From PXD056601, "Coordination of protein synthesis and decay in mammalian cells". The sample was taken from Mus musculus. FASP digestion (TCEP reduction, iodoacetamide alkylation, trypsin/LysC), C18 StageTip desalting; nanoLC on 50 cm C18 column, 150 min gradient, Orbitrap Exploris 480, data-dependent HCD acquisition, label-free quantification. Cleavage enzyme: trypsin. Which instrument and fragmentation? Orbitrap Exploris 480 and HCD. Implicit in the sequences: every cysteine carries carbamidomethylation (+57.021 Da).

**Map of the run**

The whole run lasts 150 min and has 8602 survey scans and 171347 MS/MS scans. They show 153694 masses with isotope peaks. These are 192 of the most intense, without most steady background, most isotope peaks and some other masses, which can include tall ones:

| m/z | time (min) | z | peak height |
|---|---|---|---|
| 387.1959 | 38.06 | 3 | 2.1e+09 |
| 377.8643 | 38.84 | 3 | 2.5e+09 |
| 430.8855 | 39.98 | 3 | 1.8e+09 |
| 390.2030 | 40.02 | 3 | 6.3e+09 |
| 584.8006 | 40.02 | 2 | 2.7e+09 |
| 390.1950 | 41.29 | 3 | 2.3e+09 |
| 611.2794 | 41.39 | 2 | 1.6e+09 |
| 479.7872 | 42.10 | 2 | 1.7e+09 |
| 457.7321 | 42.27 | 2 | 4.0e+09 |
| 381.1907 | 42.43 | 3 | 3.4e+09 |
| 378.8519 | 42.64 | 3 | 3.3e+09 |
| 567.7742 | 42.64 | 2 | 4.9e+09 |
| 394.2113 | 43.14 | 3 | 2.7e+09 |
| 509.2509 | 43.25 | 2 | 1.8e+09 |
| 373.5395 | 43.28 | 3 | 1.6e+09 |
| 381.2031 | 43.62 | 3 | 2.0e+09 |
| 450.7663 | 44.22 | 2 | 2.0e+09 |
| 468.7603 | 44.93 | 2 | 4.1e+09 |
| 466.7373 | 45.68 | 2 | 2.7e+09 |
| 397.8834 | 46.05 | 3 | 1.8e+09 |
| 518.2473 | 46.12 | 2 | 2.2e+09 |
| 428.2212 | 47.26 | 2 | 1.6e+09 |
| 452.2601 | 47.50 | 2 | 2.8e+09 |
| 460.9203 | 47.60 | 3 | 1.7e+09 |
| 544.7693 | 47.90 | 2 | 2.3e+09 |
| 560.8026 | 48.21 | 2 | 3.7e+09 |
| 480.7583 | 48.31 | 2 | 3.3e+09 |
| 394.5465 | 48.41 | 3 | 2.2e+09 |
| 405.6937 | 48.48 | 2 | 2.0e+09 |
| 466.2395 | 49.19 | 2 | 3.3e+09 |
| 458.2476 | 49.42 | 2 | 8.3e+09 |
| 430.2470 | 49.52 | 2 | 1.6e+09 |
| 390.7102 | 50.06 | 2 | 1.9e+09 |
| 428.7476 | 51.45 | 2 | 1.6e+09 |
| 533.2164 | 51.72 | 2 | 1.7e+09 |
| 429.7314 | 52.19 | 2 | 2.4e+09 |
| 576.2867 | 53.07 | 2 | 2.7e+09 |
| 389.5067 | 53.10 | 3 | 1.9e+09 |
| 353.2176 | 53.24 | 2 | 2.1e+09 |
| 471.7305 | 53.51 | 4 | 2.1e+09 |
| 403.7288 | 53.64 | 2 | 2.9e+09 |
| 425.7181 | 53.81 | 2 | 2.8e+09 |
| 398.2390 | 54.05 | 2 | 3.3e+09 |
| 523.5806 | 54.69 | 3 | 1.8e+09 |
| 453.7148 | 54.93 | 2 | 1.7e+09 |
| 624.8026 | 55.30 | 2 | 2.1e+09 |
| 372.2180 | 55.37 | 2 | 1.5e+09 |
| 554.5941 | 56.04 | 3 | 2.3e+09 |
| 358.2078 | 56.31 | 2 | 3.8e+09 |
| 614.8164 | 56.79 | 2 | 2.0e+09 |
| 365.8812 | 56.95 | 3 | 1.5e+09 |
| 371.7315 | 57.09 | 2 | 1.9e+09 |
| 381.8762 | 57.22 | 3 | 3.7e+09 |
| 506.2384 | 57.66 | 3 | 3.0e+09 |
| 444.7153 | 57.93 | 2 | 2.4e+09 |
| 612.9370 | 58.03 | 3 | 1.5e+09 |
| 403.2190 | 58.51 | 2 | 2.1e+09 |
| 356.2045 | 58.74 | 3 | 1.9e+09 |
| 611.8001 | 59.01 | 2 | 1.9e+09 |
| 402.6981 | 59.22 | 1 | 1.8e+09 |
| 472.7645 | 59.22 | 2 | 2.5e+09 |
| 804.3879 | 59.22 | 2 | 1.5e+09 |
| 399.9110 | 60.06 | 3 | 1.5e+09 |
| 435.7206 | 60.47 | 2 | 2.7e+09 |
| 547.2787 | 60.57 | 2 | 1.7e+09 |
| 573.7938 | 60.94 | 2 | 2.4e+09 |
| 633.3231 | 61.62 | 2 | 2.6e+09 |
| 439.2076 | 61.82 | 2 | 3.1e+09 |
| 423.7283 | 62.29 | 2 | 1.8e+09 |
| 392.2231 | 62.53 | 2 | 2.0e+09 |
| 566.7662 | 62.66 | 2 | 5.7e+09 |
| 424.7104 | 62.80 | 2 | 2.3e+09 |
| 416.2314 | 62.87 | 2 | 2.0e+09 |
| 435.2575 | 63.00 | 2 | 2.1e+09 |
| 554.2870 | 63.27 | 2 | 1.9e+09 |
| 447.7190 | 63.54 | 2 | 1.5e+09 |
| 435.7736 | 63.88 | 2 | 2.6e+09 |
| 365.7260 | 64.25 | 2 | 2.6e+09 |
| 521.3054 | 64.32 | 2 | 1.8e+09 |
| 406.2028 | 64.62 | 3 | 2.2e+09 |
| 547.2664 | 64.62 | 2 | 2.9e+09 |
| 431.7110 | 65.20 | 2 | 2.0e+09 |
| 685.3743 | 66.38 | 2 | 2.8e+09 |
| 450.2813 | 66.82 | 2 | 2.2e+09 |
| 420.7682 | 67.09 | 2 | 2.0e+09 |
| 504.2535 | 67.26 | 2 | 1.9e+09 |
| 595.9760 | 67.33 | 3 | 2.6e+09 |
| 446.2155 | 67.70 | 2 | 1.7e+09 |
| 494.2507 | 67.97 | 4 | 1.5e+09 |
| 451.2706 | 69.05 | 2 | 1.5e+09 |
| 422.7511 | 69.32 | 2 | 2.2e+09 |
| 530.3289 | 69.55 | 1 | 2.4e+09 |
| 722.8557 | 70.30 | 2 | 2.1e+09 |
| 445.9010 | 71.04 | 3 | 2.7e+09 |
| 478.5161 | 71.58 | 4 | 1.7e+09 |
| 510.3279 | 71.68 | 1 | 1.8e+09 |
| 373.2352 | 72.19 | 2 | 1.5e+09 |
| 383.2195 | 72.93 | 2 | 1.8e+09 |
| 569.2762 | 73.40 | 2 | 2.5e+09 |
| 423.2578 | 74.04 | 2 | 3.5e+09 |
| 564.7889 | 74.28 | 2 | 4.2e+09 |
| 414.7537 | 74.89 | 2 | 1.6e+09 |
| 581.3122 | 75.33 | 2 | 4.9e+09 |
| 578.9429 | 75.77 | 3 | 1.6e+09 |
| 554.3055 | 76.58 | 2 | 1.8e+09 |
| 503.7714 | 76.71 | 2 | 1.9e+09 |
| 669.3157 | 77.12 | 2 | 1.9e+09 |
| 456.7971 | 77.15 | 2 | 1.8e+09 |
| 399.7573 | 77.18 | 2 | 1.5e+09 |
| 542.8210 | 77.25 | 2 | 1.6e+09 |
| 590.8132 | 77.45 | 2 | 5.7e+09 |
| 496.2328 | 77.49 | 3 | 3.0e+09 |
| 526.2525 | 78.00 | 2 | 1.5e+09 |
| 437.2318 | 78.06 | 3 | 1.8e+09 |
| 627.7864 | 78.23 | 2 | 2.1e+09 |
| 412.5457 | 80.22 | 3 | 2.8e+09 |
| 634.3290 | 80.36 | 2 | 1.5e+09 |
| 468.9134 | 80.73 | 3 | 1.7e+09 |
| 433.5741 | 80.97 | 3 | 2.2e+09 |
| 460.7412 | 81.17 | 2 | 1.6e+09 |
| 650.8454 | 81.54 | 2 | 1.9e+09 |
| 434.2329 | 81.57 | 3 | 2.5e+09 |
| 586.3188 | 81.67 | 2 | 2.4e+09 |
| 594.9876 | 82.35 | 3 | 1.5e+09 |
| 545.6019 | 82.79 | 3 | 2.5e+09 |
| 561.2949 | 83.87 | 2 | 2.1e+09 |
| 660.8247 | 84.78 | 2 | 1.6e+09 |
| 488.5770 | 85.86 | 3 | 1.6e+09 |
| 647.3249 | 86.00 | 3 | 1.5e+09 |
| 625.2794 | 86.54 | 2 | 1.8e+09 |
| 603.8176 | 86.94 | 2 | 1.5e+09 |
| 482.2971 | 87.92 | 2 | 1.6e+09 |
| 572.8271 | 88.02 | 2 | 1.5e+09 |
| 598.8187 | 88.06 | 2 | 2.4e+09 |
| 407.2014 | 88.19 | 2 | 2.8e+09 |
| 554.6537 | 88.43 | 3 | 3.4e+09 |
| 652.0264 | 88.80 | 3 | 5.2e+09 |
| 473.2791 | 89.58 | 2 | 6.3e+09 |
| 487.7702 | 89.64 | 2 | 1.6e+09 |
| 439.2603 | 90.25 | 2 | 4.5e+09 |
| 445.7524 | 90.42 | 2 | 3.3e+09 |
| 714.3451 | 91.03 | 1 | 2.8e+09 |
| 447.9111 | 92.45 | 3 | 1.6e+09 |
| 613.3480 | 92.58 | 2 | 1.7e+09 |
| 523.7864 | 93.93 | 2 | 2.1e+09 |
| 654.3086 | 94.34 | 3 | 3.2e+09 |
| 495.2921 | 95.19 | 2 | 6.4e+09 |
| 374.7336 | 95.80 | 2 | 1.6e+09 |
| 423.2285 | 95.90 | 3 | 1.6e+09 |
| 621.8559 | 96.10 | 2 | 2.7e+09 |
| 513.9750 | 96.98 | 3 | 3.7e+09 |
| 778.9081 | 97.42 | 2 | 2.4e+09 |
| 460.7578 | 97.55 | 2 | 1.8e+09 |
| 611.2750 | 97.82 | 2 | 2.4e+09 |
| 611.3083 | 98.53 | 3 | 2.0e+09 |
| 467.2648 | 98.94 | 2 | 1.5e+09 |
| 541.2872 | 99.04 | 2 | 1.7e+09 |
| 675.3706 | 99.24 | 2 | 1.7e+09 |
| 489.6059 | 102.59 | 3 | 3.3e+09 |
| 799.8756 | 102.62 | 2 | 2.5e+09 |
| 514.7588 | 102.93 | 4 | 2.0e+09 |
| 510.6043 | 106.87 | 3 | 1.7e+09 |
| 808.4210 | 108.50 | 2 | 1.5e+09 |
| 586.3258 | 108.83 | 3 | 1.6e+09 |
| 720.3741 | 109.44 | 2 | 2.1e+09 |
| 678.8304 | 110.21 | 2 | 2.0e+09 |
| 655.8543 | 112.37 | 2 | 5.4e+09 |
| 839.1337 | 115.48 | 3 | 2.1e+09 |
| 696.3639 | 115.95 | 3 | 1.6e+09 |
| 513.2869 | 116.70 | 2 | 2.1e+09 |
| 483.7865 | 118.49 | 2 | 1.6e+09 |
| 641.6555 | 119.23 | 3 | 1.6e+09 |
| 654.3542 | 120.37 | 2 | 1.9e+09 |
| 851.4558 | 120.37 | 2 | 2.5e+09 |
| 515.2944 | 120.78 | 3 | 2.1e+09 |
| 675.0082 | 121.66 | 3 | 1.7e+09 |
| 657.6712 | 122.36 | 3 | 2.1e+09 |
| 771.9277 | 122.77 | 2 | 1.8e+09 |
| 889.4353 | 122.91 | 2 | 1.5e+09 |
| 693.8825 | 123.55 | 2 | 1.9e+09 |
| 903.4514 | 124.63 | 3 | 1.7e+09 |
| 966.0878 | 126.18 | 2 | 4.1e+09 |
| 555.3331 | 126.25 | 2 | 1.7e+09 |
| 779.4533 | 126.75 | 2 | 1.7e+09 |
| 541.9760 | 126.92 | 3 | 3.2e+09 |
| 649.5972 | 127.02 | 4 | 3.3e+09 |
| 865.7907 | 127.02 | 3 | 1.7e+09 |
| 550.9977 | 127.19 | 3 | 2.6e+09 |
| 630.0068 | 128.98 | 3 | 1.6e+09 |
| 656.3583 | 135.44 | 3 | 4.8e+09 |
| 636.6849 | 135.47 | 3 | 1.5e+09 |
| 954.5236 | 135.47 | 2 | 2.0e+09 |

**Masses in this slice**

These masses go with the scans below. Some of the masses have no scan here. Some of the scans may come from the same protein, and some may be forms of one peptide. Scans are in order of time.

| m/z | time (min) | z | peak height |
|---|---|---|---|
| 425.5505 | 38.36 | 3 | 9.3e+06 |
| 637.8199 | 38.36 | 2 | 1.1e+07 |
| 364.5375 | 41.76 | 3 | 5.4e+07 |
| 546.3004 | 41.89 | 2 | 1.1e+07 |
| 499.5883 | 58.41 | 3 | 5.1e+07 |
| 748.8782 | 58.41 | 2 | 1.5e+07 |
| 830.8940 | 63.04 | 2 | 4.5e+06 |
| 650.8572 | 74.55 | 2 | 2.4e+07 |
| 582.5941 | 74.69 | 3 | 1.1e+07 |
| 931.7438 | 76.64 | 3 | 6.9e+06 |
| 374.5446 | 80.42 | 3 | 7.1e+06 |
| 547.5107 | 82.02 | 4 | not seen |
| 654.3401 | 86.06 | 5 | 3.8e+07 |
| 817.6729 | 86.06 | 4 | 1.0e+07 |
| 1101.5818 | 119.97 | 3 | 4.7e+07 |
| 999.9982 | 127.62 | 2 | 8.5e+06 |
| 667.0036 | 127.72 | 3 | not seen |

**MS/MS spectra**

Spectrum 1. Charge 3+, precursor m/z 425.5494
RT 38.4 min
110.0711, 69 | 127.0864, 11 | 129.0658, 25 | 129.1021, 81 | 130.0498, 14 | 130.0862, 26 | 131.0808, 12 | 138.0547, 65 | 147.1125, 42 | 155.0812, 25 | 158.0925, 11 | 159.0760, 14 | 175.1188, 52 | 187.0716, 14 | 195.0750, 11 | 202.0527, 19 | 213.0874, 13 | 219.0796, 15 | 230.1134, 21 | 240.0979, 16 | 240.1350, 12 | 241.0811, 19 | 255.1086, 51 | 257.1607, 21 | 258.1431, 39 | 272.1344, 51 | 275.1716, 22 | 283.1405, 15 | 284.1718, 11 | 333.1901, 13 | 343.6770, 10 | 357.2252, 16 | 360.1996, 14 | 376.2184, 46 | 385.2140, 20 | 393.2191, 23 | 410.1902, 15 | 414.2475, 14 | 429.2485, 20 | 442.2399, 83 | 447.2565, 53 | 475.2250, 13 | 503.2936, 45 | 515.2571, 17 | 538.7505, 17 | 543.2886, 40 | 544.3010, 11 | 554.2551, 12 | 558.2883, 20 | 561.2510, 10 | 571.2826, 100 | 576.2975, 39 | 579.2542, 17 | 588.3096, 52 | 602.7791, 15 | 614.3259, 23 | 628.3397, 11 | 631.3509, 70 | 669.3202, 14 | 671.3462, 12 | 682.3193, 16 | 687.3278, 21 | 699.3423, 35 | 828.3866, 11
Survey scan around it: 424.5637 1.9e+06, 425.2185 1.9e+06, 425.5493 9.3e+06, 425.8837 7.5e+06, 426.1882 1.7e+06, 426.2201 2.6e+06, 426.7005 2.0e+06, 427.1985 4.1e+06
Peaks accounted for: 147.11 y1 | 275.17 y2 | 376.22 y3 | 447.26 y4 | 576.30 y5 | 272.13 b2 | 385.21 b3 | 442.24 b4 | 571.28 b5 | 699.34 b6 | 828.39 b7 | 129.10 y1-H2O | 130.09 y1-NH3 | 257.16 y2-H2O | 258.14 y2-NH3 | 429.25 y4-H2O | 558.29 y5-H2O | 687.33 y6-NH3 | 343.68 y6-H2O 2+ | 255.11 b2-NH3 | 554.26 b5-NH3 | 682.32 b6-NH3 | 357.23 a3 | 414.25 a4 | 543.29 a5 | 671.35 a6 | 159.08 internal-GE-CO | 187.07 internal-GE | 230.11 internal-TQ
Best hit: DRLGEQEATQK, near certain
Protein: AHNAK nucleoprotein 2 (Ahnak2, A0A7N9VR94)

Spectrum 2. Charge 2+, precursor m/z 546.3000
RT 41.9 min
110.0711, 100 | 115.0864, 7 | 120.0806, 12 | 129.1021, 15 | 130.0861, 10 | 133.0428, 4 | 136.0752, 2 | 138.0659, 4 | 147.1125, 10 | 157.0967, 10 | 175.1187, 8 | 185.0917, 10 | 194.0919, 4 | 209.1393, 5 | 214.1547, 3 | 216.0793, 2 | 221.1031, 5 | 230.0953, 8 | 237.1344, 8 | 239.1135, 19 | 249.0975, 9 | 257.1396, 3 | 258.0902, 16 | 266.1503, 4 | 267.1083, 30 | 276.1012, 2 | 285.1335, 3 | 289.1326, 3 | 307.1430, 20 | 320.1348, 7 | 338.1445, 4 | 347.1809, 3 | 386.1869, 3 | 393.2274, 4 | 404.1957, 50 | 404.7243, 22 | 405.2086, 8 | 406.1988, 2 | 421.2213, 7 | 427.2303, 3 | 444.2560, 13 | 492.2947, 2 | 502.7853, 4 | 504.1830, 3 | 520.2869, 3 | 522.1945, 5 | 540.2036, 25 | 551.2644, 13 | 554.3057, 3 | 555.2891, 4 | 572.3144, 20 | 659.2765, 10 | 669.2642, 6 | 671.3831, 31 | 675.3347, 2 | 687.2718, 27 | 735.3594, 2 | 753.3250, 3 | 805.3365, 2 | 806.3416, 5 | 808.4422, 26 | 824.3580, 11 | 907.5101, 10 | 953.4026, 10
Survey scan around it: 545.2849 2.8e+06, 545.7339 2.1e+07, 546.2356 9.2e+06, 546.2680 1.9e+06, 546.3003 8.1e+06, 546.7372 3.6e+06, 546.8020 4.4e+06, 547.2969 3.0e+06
Peaks accounted for: 175.12 y1 | 444.26 y4 | 572.31 y5 | 671.38 y6 | 808.44 y7 | 404.72 y7 2+ | 907.51 y8 | 502.79 y9 2+ | 185.09 b2 | 421.22 b4 | 520.29 b5 | 427.23 y4-NH3 | 554.31 y5-H2O | 555.29 y5-NH3 | 266.15 b3-H2O | 157.10 a2 | 393.23 a4 | 492.29 a5 | 209.14 internal-VH-CO | 237.13 internal-VH | 110.07 imm(H)
Best hit: SPVHVQPTAR, near certain
Protein: AHNAK nucleoprotein 2 (Ahnak2, A0A7N9VR94)
Probable co-eluting peptide: HEASDFPCK/2 at m/z 545.73, with 147.11 y1 | 267.11 b2 | 307.14 y2 | 338.14 b3 | 404.20 y3 | 540.20 b5 | 551.26 y4 | 687.27 b6 | 753.33 y6 | 824.36 y7 | 953.40 y8

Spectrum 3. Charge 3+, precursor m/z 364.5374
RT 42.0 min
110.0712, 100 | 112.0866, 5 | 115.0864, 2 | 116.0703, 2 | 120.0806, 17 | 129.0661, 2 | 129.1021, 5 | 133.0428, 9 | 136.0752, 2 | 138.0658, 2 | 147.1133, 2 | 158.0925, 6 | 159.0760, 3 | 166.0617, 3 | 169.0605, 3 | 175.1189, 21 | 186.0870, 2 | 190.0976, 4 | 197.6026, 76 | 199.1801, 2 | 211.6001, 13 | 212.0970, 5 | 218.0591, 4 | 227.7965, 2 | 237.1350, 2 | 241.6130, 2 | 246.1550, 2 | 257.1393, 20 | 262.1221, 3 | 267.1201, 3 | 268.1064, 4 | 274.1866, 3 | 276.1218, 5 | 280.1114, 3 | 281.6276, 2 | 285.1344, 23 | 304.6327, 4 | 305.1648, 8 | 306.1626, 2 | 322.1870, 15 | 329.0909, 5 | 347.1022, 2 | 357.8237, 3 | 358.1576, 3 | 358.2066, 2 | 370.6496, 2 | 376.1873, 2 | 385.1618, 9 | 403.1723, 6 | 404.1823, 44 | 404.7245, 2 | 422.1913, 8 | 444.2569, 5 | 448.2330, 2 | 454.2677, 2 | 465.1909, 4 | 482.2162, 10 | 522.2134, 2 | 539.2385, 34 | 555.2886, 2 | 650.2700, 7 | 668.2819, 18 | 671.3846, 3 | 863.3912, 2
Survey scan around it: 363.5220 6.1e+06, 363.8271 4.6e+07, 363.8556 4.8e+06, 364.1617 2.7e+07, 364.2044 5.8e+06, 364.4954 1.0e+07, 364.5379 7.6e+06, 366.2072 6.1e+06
The same neutral mass as scan 2, in a different charge state and at about the same time. The peaks in common include that scan's y1, y4, y6 and y7 2+.
Peaks accounted for: 175.12 y1 | 246.16 y2 | 444.26 y4 | 671.38 y6 | 404.72 y7 2+ | 158.09 y1-NH3 | 555.29 y5-NH3 | 110.07 imm(H) | 112.09 imm(R-NH3)
Best hit: SPVHVQPTAR, near certain
Protein: AHNAK nucleoprotein 2 (Ahnak2, A0A7N9VR94)
Probable co-eluting peptide: HFHEGCFR/3 at m/z 363.83, with 285.13 b2 | 322.19 y2 | 422.19 b3 | 482.22 y3 | 539.24 y4 | 668.28 y5

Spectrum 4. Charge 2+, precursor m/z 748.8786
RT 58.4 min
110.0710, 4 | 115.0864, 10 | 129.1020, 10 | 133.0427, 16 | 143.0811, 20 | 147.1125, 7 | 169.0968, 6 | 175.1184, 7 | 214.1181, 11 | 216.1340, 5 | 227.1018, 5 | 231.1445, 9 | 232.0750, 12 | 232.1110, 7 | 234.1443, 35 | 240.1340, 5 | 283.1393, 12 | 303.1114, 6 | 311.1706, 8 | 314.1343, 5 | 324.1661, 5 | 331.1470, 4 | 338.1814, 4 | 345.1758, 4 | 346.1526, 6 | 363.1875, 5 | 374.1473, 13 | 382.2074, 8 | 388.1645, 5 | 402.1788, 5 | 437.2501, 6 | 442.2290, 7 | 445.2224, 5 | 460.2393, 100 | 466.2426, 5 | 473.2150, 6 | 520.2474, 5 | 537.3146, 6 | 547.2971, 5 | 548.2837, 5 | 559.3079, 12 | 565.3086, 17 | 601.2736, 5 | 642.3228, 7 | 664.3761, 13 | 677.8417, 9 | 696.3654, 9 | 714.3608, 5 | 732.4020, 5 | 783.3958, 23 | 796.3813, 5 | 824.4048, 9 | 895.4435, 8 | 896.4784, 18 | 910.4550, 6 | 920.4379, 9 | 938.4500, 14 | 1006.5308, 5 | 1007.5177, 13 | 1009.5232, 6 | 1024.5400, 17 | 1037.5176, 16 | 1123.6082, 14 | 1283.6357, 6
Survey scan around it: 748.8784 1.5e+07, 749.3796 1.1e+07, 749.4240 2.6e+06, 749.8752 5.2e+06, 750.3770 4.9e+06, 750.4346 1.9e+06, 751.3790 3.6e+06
Peaks accounted for: 147.11 y1 | 234.14 y2 | 363.19 y3 | 460.24 y4 | 559.31 y5 | 696.37 y6 | 783.40 y7 | 896.48 y8 | 1024.54 y9 | 1123.61 y10 | 1283.64 y11 | 642.32 y11 2+ | 677.84 y12 2+ | 143.08 b2 | 214.12 b3 | 374.15 b4 | 473.22 b5 | 601.27 b6 | 714.36 b7 | 938.45 b9 | 1037.52 b10 | 129.10 y1-H2O | 216.13 y2-H2O | 345.18 y3-H2O | 442.23 y4-H2O | 1006.53 y9-H2O | 1007.52 y9-NH3 | 920.44 b9-H2O | 115.09 a2 | 346.15 a4 | 445.22 a5 | 910.46 a9 | 1009.52 a10 | 227.10 internal-PE | 232.08 internal-AC | 303.11 internal-AAC | 314.13 internal-PES | 324.17 internal-SHV | 338.18 internal-LSH | 388.16 internal-CVQ | 402.18 internal-AACV | 437.25 internal-LSHV | 466.24 internal-QLSH | 110.07 imm(H) | 133.04 imm(C(cam))
Best hit: AAACVQLSHVPESK, near certain
Protein: AHNAK nucleoprotein 2 (Ahnak2, A0A7N9VR94)

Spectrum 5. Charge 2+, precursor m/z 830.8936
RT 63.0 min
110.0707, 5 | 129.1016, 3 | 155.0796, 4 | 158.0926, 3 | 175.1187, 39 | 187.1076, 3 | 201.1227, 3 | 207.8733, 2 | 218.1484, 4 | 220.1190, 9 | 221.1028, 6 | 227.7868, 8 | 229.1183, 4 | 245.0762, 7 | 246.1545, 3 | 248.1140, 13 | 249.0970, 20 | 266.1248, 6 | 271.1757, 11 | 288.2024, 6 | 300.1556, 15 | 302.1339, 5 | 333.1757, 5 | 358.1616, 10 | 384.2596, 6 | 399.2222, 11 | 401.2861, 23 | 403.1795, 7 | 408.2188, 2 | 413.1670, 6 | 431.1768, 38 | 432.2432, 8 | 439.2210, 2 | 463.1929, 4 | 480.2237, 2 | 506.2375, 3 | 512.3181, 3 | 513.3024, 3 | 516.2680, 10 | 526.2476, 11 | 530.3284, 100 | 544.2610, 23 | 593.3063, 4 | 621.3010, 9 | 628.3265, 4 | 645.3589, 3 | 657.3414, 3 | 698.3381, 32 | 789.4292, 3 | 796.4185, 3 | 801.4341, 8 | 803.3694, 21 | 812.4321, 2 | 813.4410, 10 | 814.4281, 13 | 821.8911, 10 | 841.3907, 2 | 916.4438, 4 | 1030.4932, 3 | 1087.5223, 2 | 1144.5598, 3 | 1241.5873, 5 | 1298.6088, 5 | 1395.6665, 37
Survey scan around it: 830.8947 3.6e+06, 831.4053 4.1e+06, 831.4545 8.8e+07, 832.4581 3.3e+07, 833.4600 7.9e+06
Peaks accounted for: 175.12 y1 | 246.15 y2 | 506.24 y4 | 803.37 y7 | 916.44 y8 | 1030.49 y9 | 1087.52 y10 | 544.26 y10 2+ | 1241.59 y12 | 621.30 y12 2+ | 1298.61 y13 | 1395.67 y14 | 698.34 y14 2+ | 266.12 b2 | 158.09 y1-NH3 | 248.11 b2-H2O | 249.10 b2-NH3 | 403.18 b4-NH3 | 841.39 b9-NH3 | 821.89 p-H2O 2+ | 110.07 imm(H)
Best hit: QHPGPGGNIPAEMEAR, near certain
Protein: AHNAK nucleoprotein 2 (Ahnak2, A0A7N9VR94)

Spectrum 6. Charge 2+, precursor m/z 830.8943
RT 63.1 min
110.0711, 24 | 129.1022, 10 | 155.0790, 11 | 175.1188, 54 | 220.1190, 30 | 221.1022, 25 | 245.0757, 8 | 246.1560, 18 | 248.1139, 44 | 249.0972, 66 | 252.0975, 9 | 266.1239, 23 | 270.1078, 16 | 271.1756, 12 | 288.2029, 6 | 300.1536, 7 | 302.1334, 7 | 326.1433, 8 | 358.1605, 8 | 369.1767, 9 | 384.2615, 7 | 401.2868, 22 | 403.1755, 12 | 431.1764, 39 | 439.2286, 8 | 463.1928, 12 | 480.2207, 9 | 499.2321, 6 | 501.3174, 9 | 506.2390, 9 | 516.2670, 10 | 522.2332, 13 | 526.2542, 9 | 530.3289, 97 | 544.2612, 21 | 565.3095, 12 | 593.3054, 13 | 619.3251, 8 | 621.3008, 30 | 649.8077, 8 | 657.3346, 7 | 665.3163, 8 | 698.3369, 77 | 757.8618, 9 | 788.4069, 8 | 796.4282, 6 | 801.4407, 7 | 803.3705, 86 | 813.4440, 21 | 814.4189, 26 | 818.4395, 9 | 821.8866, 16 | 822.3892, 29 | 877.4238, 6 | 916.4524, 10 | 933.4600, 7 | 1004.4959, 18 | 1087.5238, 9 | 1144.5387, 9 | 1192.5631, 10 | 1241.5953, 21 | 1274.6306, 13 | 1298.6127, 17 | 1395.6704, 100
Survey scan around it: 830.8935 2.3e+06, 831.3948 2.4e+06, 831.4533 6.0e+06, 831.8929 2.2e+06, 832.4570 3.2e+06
Same precursor as scan 5 and at about the same time. The peaks in common include scan 5's y8, y10, y10 2+, y12, y12 2+, y13, y14 and y14 2+.
Peaks accounted for: 175.12 y1 | 246.16 y2 | 506.24 y4 | 803.37 y7 | 916.45 y8 | 1087.52 y10 | 544.26 y10 2+ | 1144.54 y11 | 1241.60 y12 | 621.30 y12 2+ | 1298.61 y13 | 649.81 y13 2+ | 1395.67 y14 | 698.34 y14 2+ | 266.12 b2 | 757.86 y15-H2O 2+ | 248.11 b2-H2O | 249.10 b2-NH3 | 403.18 b4-NH3 | 821.89 p-H2O 2+ | 822.39 p-NH3 2+ | 326.14 internal-PGGN | 439.23 internal-PGGNI | 480.22 internal-PGPGGN | 110.07 imm(H)
Best hit: QHPGPGGNIPAEMEAR, near certain
Protein: AHNAK nucleoprotein 2 (Ahnak2, A0A7N9VR94)

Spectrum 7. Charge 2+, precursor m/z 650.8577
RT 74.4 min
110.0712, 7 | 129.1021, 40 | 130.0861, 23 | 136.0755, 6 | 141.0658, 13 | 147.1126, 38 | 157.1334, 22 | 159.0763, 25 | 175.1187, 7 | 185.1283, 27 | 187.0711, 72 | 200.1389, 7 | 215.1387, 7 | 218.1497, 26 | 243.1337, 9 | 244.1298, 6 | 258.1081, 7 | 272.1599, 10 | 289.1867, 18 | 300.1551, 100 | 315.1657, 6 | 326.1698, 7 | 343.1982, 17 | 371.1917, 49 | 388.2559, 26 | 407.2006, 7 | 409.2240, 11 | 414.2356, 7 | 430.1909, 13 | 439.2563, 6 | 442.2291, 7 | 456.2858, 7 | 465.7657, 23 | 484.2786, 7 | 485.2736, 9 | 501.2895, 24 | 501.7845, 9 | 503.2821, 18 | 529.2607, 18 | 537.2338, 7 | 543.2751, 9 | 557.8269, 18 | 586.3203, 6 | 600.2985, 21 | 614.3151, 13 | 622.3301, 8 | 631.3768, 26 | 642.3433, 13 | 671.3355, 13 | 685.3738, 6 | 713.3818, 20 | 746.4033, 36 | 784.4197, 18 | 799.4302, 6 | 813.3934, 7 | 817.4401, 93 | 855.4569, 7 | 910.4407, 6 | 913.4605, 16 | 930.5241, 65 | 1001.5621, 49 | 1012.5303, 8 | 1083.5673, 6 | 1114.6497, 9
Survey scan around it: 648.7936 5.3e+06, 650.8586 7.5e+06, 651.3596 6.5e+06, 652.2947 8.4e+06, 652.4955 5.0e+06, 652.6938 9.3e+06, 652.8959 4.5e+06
Peaks accounted for: 147.11 y1 | 218.15 y2 | 289.19 y3 | 388.26 y4 | 503.28 y5 | 631.38 y6 | 746.40 y7 | 817.44 y8 | 409.22 y8 2+ | 930.52 y9 | 465.77 y9 2+ | 1001.56 y10 | 501.29 y10 2+ | 1114.65 y11 | 557.83 y11 2+ | 187.07 b2 | 300.16 b3 | 371.19 b4 | 484.28 b5 | 913.46 b9 | 1012.53 b10 | 1083.57 b11 | 129.10 y1-H2O | 130.09 y1-NH3 | 200.14 y2-H2O | 485.27 y5-H2O | 799.43 y8-H2O | 159.08 a2 | 272.16 a3 | 343.20 a4 | 642.34 p-NH3 2+ | 157.13 internal-LA-CO | 185.13 internal-LA | 215.14 internal-EL-CO | 243.13 internal-EL | 244.13 internal-DK | 315.17 internal-ADK | 414.24 internal-KDVA | 430.19 internal-ADKD
Best hit: GELALADKDVAAK, near certain
Protein: AHNAK nucleoprotein 2 (Ahnak2, A0A7N9VR94)

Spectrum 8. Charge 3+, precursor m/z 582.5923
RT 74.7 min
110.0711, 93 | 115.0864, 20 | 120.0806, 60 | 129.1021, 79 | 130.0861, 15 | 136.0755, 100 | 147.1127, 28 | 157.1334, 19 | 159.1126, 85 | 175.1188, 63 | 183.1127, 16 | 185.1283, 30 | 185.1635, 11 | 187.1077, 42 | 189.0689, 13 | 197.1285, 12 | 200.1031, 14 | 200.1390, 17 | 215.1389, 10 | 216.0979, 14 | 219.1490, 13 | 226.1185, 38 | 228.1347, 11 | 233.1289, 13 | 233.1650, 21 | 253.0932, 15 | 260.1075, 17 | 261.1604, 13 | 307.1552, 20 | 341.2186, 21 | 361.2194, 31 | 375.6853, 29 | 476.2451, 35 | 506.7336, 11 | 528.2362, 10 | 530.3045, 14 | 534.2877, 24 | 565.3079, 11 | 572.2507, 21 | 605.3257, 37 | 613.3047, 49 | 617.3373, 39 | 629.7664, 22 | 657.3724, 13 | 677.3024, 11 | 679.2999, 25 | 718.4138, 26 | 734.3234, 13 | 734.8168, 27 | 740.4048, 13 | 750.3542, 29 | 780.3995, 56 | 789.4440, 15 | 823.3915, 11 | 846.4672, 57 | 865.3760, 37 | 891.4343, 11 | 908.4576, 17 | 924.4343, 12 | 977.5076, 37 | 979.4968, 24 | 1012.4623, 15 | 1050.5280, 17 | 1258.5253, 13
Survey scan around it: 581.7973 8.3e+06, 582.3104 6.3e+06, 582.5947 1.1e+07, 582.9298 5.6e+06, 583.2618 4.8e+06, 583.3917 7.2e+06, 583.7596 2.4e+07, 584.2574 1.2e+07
Peaks accounted for: 175.12 y1 | 361.22 y3 | 476.25 y4 | 613.30 y5 | 307.16 y5 2+ | 375.69 y6 2+ | 1012.46 y8 | 506.73 y8 2+ | 572.25 y9 2+ | 1258.53 y10 | 629.77 y10 2+ | 679.30 y11 2+ | 528.24 y13 3+ | 734.32 b6 | 734.82 y12-NH3 2+ | 233.13 a2 | 159.11 internal-SV-CO | 187.11 internal-SV | 200.14 internal-QV-CO | 226.12 internal-PQ | 228.13 internal-QV | 253.09 internal-DH | 110.07 imm(H) | 120.08 imm(F) | 136.08 imm(Y)
Best hit: YPQVDMFDHHDSVR, near certain
Protein: AHNAK nucleoprotein 2 (Ahnak2, A0A7N9VR94)

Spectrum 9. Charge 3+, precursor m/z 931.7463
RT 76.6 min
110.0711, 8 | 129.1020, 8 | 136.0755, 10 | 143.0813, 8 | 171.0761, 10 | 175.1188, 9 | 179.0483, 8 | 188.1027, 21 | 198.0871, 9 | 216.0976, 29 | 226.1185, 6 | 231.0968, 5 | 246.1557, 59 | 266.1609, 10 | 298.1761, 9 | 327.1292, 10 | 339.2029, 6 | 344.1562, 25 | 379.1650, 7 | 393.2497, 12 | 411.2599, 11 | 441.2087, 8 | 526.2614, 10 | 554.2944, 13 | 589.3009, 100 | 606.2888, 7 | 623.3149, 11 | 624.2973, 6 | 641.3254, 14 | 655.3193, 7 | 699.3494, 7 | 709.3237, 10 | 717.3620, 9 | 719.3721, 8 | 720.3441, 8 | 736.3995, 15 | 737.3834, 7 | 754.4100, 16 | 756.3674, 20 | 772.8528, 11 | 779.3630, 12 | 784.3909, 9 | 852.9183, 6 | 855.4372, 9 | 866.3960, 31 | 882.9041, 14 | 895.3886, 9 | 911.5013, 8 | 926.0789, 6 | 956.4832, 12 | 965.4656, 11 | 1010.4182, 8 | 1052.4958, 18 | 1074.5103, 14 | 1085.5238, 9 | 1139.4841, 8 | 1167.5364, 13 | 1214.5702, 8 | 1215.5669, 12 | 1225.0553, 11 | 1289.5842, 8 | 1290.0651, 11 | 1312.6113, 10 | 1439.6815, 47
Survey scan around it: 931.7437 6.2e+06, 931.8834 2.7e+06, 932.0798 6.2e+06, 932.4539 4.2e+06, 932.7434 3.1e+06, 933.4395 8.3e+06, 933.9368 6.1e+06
Peaks accounted for: 175.12 y1 | 246.16 y2 | 655.32 y5 | 756.37 y6 | 855.44 y7 | 956.48 y8 | 1085.52 y9 | 1214.57 y10 | 1439.68 y12 | 720.34 y12 2+ | 784.39 y13 2+ | 852.92 y14 2+ | 1074.51 y18 2+ | 1167.54 y20 2+ | 1225.06 y21 2+ | 216.10 b2 | 344.16 y3-NH3 | 198.09 b2-H2O | 327.13 b3-H2O | 188.10 a2 | 926.08 p-NH3 3+ | 226.12 internal-PQ | 231.10 internal-TE | 266.16 internal-HK | 110.07 imm(H) | 1215.57 y10 iso1
Best hit: NTEDGEGQEEHKPQEETVTFFDAR, near certain
Protein: AHNAK nucleoprotein 2 (Ahnak2, A0A7N9VR94)

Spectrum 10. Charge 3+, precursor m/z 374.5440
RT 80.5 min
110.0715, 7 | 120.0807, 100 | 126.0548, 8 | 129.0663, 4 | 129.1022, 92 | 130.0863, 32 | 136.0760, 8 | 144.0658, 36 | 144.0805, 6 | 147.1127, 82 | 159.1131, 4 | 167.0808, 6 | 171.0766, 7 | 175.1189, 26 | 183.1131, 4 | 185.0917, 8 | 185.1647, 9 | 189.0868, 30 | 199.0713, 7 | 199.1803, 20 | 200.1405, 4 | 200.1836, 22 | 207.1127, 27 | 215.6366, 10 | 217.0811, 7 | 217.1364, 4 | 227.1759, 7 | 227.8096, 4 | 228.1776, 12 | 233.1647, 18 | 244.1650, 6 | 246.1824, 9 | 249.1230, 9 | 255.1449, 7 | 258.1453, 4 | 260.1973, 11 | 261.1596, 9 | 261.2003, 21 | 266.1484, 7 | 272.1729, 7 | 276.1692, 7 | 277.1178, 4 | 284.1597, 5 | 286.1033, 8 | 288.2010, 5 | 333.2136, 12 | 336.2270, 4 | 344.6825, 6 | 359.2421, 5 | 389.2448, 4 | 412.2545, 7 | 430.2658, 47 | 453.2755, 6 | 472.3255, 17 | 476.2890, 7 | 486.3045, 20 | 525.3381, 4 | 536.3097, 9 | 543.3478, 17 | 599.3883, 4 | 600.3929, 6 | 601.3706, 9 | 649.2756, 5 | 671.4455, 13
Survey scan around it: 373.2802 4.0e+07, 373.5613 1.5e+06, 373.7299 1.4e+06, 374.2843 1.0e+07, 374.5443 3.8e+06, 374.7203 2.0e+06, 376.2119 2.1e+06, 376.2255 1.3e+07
Peaks accounted for: 147.11 y1 | 246.18 y2 | 333.21 y3 | 430.27 y4 | 215.64 y4 2+ | 543.35 y5 | 671.45 y6 | 336.23 y6 2+ | 453.28 y8 2+ | 217.08 b2 | 129.10 y1-H2O | 130.09 y1-NH3 | 412.25 y4-H2O | 525.34 y5-H2O | 199.07 b2-H2O | 286.10 b3-H2O | 189.09 a2 | 167.08 internal-PS-H2O | 185.09 internal-PS | 266.15 internal-PSV-H2O | 276.17 internal-FK | 284.16 internal-PSV | 476.29 internal-SFKL | 486.30 internal-FKLP | 120.08 imm(F)
Best hit: DTSFKLPSVK, near certain
Protein: AHNAK nucleoprotein 2 (Ahnak2, A0A7N9VR94)

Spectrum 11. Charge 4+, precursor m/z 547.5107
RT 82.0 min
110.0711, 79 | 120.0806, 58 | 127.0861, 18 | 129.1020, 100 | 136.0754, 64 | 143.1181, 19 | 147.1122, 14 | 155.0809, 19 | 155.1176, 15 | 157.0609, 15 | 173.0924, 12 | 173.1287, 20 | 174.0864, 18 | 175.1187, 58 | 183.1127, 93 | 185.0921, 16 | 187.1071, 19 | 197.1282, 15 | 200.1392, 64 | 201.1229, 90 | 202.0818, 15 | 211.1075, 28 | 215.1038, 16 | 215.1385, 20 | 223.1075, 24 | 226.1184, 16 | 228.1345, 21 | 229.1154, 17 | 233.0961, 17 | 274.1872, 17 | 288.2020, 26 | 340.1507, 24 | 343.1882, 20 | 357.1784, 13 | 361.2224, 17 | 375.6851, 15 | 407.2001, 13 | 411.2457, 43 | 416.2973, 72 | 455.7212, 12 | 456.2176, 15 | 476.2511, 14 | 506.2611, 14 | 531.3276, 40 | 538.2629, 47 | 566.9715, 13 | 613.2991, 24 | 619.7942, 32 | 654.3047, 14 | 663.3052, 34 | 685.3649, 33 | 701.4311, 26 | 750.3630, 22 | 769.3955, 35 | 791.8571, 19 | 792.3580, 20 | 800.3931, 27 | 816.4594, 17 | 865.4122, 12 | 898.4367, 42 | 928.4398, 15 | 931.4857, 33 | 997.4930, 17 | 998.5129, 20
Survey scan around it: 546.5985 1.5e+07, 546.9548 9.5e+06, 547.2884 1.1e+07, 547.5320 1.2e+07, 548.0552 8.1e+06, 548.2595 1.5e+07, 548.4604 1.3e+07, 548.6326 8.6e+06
Relative to scan 8, the neutral mass is about 441.26 Da heavier. Recurring here: scan 8's y1, y3, y4, y5 and y6 2+.
Peaks accounted for: 175.12 y1 | 274.19 y2 | 361.22 y3 | 476.25 y4 | 613.30 y5 | 750.36 y6 | 375.69 y6 2+ | 791.86 y13 2+ | 215.10 b2 | 187.11 a2 | 506.26 internal-DVKY | 110.07 imm(H) | 120.08 imm(F) | 136.08 imm(Y) | 792.36 y13 2+ iso1
Best hit: VDVKYPQVDMFDHHDSVR, very likely
Protein: AHNAK nucleoprotein 2 (Ahnak2, A0A7N9VR94)
Probable co-eluting peptide: EVEMGPFKHTVDDGLDIRK/4 at m/z 547.27, with 147.11 y1 | 416.30 y3 | 531.33 y4 | 701.43 y6 | 816.46 y7 | 931.49 y8

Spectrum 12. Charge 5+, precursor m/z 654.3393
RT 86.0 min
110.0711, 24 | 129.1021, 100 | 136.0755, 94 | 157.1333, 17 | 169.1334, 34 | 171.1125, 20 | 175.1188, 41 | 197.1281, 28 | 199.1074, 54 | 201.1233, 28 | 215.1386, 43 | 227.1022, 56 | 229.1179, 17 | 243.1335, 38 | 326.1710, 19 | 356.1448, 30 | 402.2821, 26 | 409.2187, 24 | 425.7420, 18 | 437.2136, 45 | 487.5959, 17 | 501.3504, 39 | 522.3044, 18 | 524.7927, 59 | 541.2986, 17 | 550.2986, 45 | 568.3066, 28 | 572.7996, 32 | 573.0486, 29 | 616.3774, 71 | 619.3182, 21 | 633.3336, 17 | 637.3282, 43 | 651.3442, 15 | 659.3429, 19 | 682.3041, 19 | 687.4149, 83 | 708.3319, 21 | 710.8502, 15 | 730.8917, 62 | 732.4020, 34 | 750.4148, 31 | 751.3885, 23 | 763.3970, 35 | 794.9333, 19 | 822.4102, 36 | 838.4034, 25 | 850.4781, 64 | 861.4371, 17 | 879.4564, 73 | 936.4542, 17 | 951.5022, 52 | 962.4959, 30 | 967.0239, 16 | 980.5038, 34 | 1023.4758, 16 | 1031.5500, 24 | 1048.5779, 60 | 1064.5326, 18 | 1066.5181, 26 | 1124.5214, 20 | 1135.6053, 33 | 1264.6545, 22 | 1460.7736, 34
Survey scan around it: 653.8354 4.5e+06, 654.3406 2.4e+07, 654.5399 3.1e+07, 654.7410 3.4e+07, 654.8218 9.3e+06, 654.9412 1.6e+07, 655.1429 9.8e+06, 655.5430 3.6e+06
Peaks accounted for: 175.12 y1 | 402.28 y3 | 501.35 y4 | 616.38 y5 | 687.41 y6 | 850.48 y7 | 425.74 y7 2+ | 1048.58 y9 | 524.79 y9 2+ | 1135.61 y10 | 568.31 y10 2+ | 1264.65 y11 | 1460.77 y13 | 730.89 y13 2+ | 487.60 y13 3+ | 794.93 y14 2+ | 967.02 y18 2+ | 1031.55 y19 2+ | 763.40 y21 3+ | 229.12 b2 | 437.21 b4 | 550.30 b5 | 637.33 b6 | 750.41 b7 | 879.46 b8 | 980.50 b9 | 619.32 b6-H2O | 732.40 b7-H2O | 962.50 b9-H2O | 201.12 a2 | 409.22 a4 | 522.30 a5 | 169.13 internal-PV-CO | 171.11 internal-TP-CO | 197.13 internal-PV | 199.11 internal-TP | 215.14 internal-LE-CO | 227.10 internal-PE | 243.13 internal-LE | 326.17 internal-PVE | 356.14 internal-PEE | 110.07 imm(H) | 136.08 imm(Y)
Best hit: VEAHISLETPEEGTSVKPVESPTYADVVKR, near certain
Protein: AHNAK nucleoprotein 2 (Ahnak2, A0A7N9VR94)

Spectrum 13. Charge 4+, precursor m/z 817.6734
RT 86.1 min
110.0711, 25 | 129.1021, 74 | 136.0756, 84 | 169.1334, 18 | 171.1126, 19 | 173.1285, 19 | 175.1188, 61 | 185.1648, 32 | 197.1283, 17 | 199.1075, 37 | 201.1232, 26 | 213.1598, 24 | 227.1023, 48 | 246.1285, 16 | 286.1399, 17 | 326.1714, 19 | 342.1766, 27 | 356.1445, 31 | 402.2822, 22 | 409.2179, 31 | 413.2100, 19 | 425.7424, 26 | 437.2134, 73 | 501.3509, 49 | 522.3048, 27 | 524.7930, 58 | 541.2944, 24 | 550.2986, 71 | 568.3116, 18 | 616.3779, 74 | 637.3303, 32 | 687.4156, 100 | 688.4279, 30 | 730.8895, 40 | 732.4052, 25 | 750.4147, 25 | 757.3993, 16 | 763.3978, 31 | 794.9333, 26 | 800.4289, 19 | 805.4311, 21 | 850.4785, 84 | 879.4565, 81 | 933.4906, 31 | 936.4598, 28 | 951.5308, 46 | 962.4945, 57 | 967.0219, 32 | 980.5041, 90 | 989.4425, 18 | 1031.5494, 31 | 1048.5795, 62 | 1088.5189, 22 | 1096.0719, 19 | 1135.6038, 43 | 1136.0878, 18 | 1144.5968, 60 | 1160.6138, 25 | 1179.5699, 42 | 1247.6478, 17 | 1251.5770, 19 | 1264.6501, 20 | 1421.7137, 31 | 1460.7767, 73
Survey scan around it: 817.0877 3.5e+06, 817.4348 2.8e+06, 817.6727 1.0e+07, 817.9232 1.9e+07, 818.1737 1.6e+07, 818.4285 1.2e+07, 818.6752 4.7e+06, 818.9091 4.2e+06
Same neutral mass as scan 12, in a different charge state and at about the same time. The peaks in common include scan 12's y10 2+, y11, y13, y13 2+, y14 2+, y18 2+, y19 2+ and y21 3+.
Peaks accounted for: 175.12 y1 | 402.28 y3 | 501.35 y4 | 616.38 y5 | 687.42 y6 | 850.48 y7 | 425.74 y7 2+ | 951.53 y8 | 1048.58 y9 | 524.79 y9 2+ | 1135.60 y10 | 568.31 y10 2+ | 1264.65 y11 | 1460.78 y13 | 730.89 y13 2+ | 794.93 y14 2+ | 967.02 y18 2+ | 1031.55 y19 2+ | 1096.07 y20 2+ | 1144.60 y21 2+ | 763.40 y21 3+ | 437.21 b4 | 550.30 b5 | 637.33 b6 | 750.41 b7 | 879.46 b8 | 980.50 b9 | 1136.09 y21-NH3 2+ | 732.41 b7-H2O | 962.49 b9-H2O | 201.12 a2 | 409.22 a4 | 522.30 a5 | 169.13 internal-PV-CO | 171.11 internal-TP-CO | 197.13 internal-PV | 199.11 internal-TP | 227.10 internal-PE | 286.14 internal-SPT | 326.17 internal-PVE | 356.14 internal-PEE | 110.07 imm(H) | 136.08 imm(Y)
Best hit: VEAHISLETPEEGTSVKPVESPTYADVVKR, near certain
Protein: AHNAK nucleoprotein 2 (Ahnak2, A0A7N9VR94)

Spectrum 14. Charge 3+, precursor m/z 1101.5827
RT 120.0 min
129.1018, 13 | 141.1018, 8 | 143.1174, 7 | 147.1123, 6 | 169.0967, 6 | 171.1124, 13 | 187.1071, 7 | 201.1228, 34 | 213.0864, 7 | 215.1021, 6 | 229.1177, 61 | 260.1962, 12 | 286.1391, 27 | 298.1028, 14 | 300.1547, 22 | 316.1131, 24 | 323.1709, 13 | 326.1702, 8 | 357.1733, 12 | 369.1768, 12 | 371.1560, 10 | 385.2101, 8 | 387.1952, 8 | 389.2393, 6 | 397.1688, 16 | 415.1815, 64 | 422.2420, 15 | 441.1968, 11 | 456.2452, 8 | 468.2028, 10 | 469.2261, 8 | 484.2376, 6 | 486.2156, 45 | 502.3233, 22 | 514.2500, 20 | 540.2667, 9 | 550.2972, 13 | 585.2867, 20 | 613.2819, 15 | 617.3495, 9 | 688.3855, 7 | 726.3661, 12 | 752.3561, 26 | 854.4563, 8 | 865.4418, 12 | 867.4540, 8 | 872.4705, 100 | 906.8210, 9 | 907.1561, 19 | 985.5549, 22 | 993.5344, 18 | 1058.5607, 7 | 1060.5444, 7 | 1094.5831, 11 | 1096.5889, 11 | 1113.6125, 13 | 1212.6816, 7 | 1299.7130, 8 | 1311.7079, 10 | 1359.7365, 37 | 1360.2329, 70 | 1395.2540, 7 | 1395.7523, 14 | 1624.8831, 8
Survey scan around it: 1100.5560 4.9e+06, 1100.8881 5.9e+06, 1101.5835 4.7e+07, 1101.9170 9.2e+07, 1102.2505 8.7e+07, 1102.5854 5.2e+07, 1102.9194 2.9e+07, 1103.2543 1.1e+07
Peaks accounted for: 147.11 y1 | 260.20 y2 | 389.24 y3 | 502.32 y4 | 617.35 y5 | 688.39 y6 | 872.47 y8 | 985.55 y9 | 1113.61 y10 | 1212.68 y11 | 1299.71 y12 | 1624.88 y15 | 229.12 b2 | 300.15 b3 | 415.18 b4 | 514.25 b5 | 1094.58 b21 2+ | 129.10 y1-H2O | 854.46 y8-H2O | 1096.59 y10-NH3 | 397.17 b4-H2O | 201.12 a2 | 169.10 internal-SV-H2O | 187.11 internal-SV | 213.09 internal-PD | 215.10 internal-DV | 286.14 internal-ADV | 298.10 internal-EAD-H2O | 316.11 internal-EAD | 323.17 internal-PPQ | 326.17 internal-PDL | 371.16 internal-PSAD | 385.21 internal-ADVV | 422.24 internal-VPPQ | 484.24 internal-PSADL | 550.30 internal-PPQVQ | 613.28 internal-PSADLE
Best hit: VEADVVPPQVQGDLKTPDLSVQLPSADLELK isolated at M+2, toss-up / VEADVVPPQ(+0.98)VQGDLKTPDLSVQLPSADLELK isolated at M+1, long shot / VEADVVPPQVQ(+0.98)GDLKTPDLSVQLPSADLELK isolated at M+1, long shot
Protein: AHNAK nucleoprotein 2 (Ahnak2, A0A7N9VR94)

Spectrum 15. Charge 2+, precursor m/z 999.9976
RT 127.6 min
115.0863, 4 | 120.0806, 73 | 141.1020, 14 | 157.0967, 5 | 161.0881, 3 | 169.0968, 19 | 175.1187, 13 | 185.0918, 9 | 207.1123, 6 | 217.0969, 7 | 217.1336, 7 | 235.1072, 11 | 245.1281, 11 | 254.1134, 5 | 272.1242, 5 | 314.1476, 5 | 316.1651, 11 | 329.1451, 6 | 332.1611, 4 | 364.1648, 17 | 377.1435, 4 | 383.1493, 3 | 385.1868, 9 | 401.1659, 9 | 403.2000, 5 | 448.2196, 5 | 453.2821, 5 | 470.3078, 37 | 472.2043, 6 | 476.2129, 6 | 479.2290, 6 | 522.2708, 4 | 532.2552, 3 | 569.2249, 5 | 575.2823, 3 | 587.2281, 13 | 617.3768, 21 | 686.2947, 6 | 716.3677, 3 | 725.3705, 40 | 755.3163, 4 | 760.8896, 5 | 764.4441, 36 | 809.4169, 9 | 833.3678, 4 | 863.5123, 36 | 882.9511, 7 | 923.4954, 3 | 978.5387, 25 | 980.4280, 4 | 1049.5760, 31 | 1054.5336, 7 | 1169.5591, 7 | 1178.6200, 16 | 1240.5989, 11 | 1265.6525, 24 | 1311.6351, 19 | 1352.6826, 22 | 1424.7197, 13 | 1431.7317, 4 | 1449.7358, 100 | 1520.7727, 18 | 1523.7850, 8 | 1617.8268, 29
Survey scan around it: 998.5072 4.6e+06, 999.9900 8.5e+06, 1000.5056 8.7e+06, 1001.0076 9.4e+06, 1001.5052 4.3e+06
Peaks accounted for: 175.12 y1 | 470.31 y4 | 617.38 y5 | 764.44 y6 | 863.51 y7 | 978.54 y8 | 1049.58 y9 | 1178.62 y10 | 1265.65 y11 | 1352.68 y12 | 1449.74 y13 | 725.37 y13 2+ | 1520.77 y14 | 760.89 y14 2+ | 1617.83 y15 | 809.42 y15 2+ | 882.95 y16 2+ | 235.11 b2 | 479.23 b4 | 453.28 y4-NH3 | 1431.73 y13-H2O | 716.37 y13-H2O 2+ | 217.10 b2-H2O | 364.16 b3-H2O | 532.26 b5-H2O | 207.11 a2 | 141.10 internal-PA-CO | 157.10 internal-PS-CO | 169.10 internal-PA | 185.09 internal-PS | 217.13 internal-FP-CO | 245.13 internal-FP | 254.11 internal-PSS-H2O | 272.12 internal-PSS | 314.15 internal-SFP-H2O | 316.17 internal-FPA | 332.16 internal-SFP | 401.17 internal-PSSE | 403.20 internal-SFPA | 472.20 internal-PSSEA | 587.23 internal-PSSEAD | 120.08 imm(F)
Best hit: FSFPAPSSEADVFFPVVR, near certain
Protein: AHNAK nucleoprotein 2 (Ahnak2, A0A7N9VR94)
Probable co-eluting peptide: FDGGVVIAADMLGSYGSLAR/2 at m/z 1000.00, with 377.14 b4 | 476.21 b5 | 575.28 b6 | 923.50 y9 | 1054.53 y10 | 1169.56 y11 | 1240.60 y12 | 1311.64 y13 | 1424.72 y14 | 1523.79 y15

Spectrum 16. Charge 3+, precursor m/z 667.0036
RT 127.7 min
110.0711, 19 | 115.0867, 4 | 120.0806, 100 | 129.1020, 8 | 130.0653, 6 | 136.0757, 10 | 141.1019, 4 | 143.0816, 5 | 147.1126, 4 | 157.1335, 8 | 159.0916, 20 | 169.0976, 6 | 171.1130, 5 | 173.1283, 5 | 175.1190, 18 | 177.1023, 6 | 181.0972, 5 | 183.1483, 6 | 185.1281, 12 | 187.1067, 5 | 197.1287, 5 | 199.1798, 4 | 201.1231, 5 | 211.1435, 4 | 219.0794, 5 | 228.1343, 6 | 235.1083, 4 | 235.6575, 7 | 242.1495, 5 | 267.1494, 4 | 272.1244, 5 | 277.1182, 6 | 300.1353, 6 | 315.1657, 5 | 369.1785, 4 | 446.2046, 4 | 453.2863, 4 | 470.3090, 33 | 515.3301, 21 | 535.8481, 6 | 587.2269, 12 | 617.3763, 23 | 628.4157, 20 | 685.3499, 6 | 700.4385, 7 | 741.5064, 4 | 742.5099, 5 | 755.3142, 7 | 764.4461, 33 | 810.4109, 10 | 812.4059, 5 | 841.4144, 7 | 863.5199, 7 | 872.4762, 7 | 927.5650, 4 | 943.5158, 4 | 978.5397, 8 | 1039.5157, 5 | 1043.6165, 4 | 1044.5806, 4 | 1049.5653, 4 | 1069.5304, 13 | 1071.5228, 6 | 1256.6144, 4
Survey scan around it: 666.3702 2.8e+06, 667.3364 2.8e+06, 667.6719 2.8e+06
Same neutral mass as scan 15, at another charge and at about the same time. Recurring here: that scan's b2, y1, y4, y5, y6, y7 and y8.
Peaks accounted for: 175.12 y1 | 470.31 y4 | 235.66 y4 2+ | 617.38 y5 | 764.45 y6 | 863.52 y7 | 978.54 y8 | 235.11 b2 | 453.29 y4-NH3 | 272.12 internal-PSS | 587.23 internal-PSSEAD | 120.08 imm(F)
Best hit: FSFPAPSSEADVFFPVVR, very likely
Protein: AHNAK nucleoprotein 2 (Ahnak2, A0A7N9VR94)
Probable co-eluting peptide: IQDRQEAIDWLLGLAVR/3 at m/z 666.04, with 242.15 b2 | 515.33 y5 | 628.42 y6 | 841.41 b7 | 1069.53 b9

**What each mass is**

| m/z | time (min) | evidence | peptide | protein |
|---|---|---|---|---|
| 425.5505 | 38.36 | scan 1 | DRLGEQEATQK | Ahnak2 |
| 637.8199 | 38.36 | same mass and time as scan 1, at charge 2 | DRLGEQEATQK | Ahnak2 |
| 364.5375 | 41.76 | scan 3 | SPVHVQPTAR | Ahnak2 |
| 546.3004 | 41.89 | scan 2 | SPVHVQPTAR | Ahnak2 |
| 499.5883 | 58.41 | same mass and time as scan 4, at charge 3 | AAACVQLSHVPESK | Ahnak2 |
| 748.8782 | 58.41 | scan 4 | AAACVQLSHVPESK | Ahnak2 |
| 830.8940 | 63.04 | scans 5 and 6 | QHPGPGGNIPAEMEAR | Ahnak2 |
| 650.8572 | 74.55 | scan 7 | GELALADKDVAAK | Ahnak2 |
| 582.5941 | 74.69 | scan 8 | YPQVDMFDHHDSVR | Ahnak2 |
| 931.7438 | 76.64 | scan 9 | NTEDGEGQEEHKPQEETVTFFDAR | Ahnak2 |
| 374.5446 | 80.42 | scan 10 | DTSFKLPSVK | Ahnak2 |
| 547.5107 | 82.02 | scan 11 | VDVKYPQVDMFDHHDSVR | Ahnak2 |
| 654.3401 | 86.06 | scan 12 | VEAHISLETPEEGTSVKPVESPTYADVVKR | Ahnak2 |
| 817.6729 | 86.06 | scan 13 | VEAHISLETPEEGTSVKPVESPTYADVVKR | Ahnak2 |
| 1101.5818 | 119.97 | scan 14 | VEADVVPPQVQGDLKTPDLSVQLPSADLELK isolated at M+2 (uncertain) | Ahnak2 |
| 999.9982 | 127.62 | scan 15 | FSFPAPSSEADVFFPVVR | Ahnak2 |
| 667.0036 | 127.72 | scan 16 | FSFPAPSSEADVFFPVVR | Ahnak2 |

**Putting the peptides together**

- Scans 1, 2, 3, 4, 5, 6, 7, 8, 9, 10, 11, 12, 13, 14, 15 and 16: 12 peptides of AHNAK nucleoprotein 2 (Ahnak2, A0A7N9VR94). These scans cover residues 651-663, 871-901, 2519-2536, 2690-2699, 2936-2946, 2962-3005, 3059-3074, 3125-3142, 3383-3392 and 3424-3447 of its 3501 residues.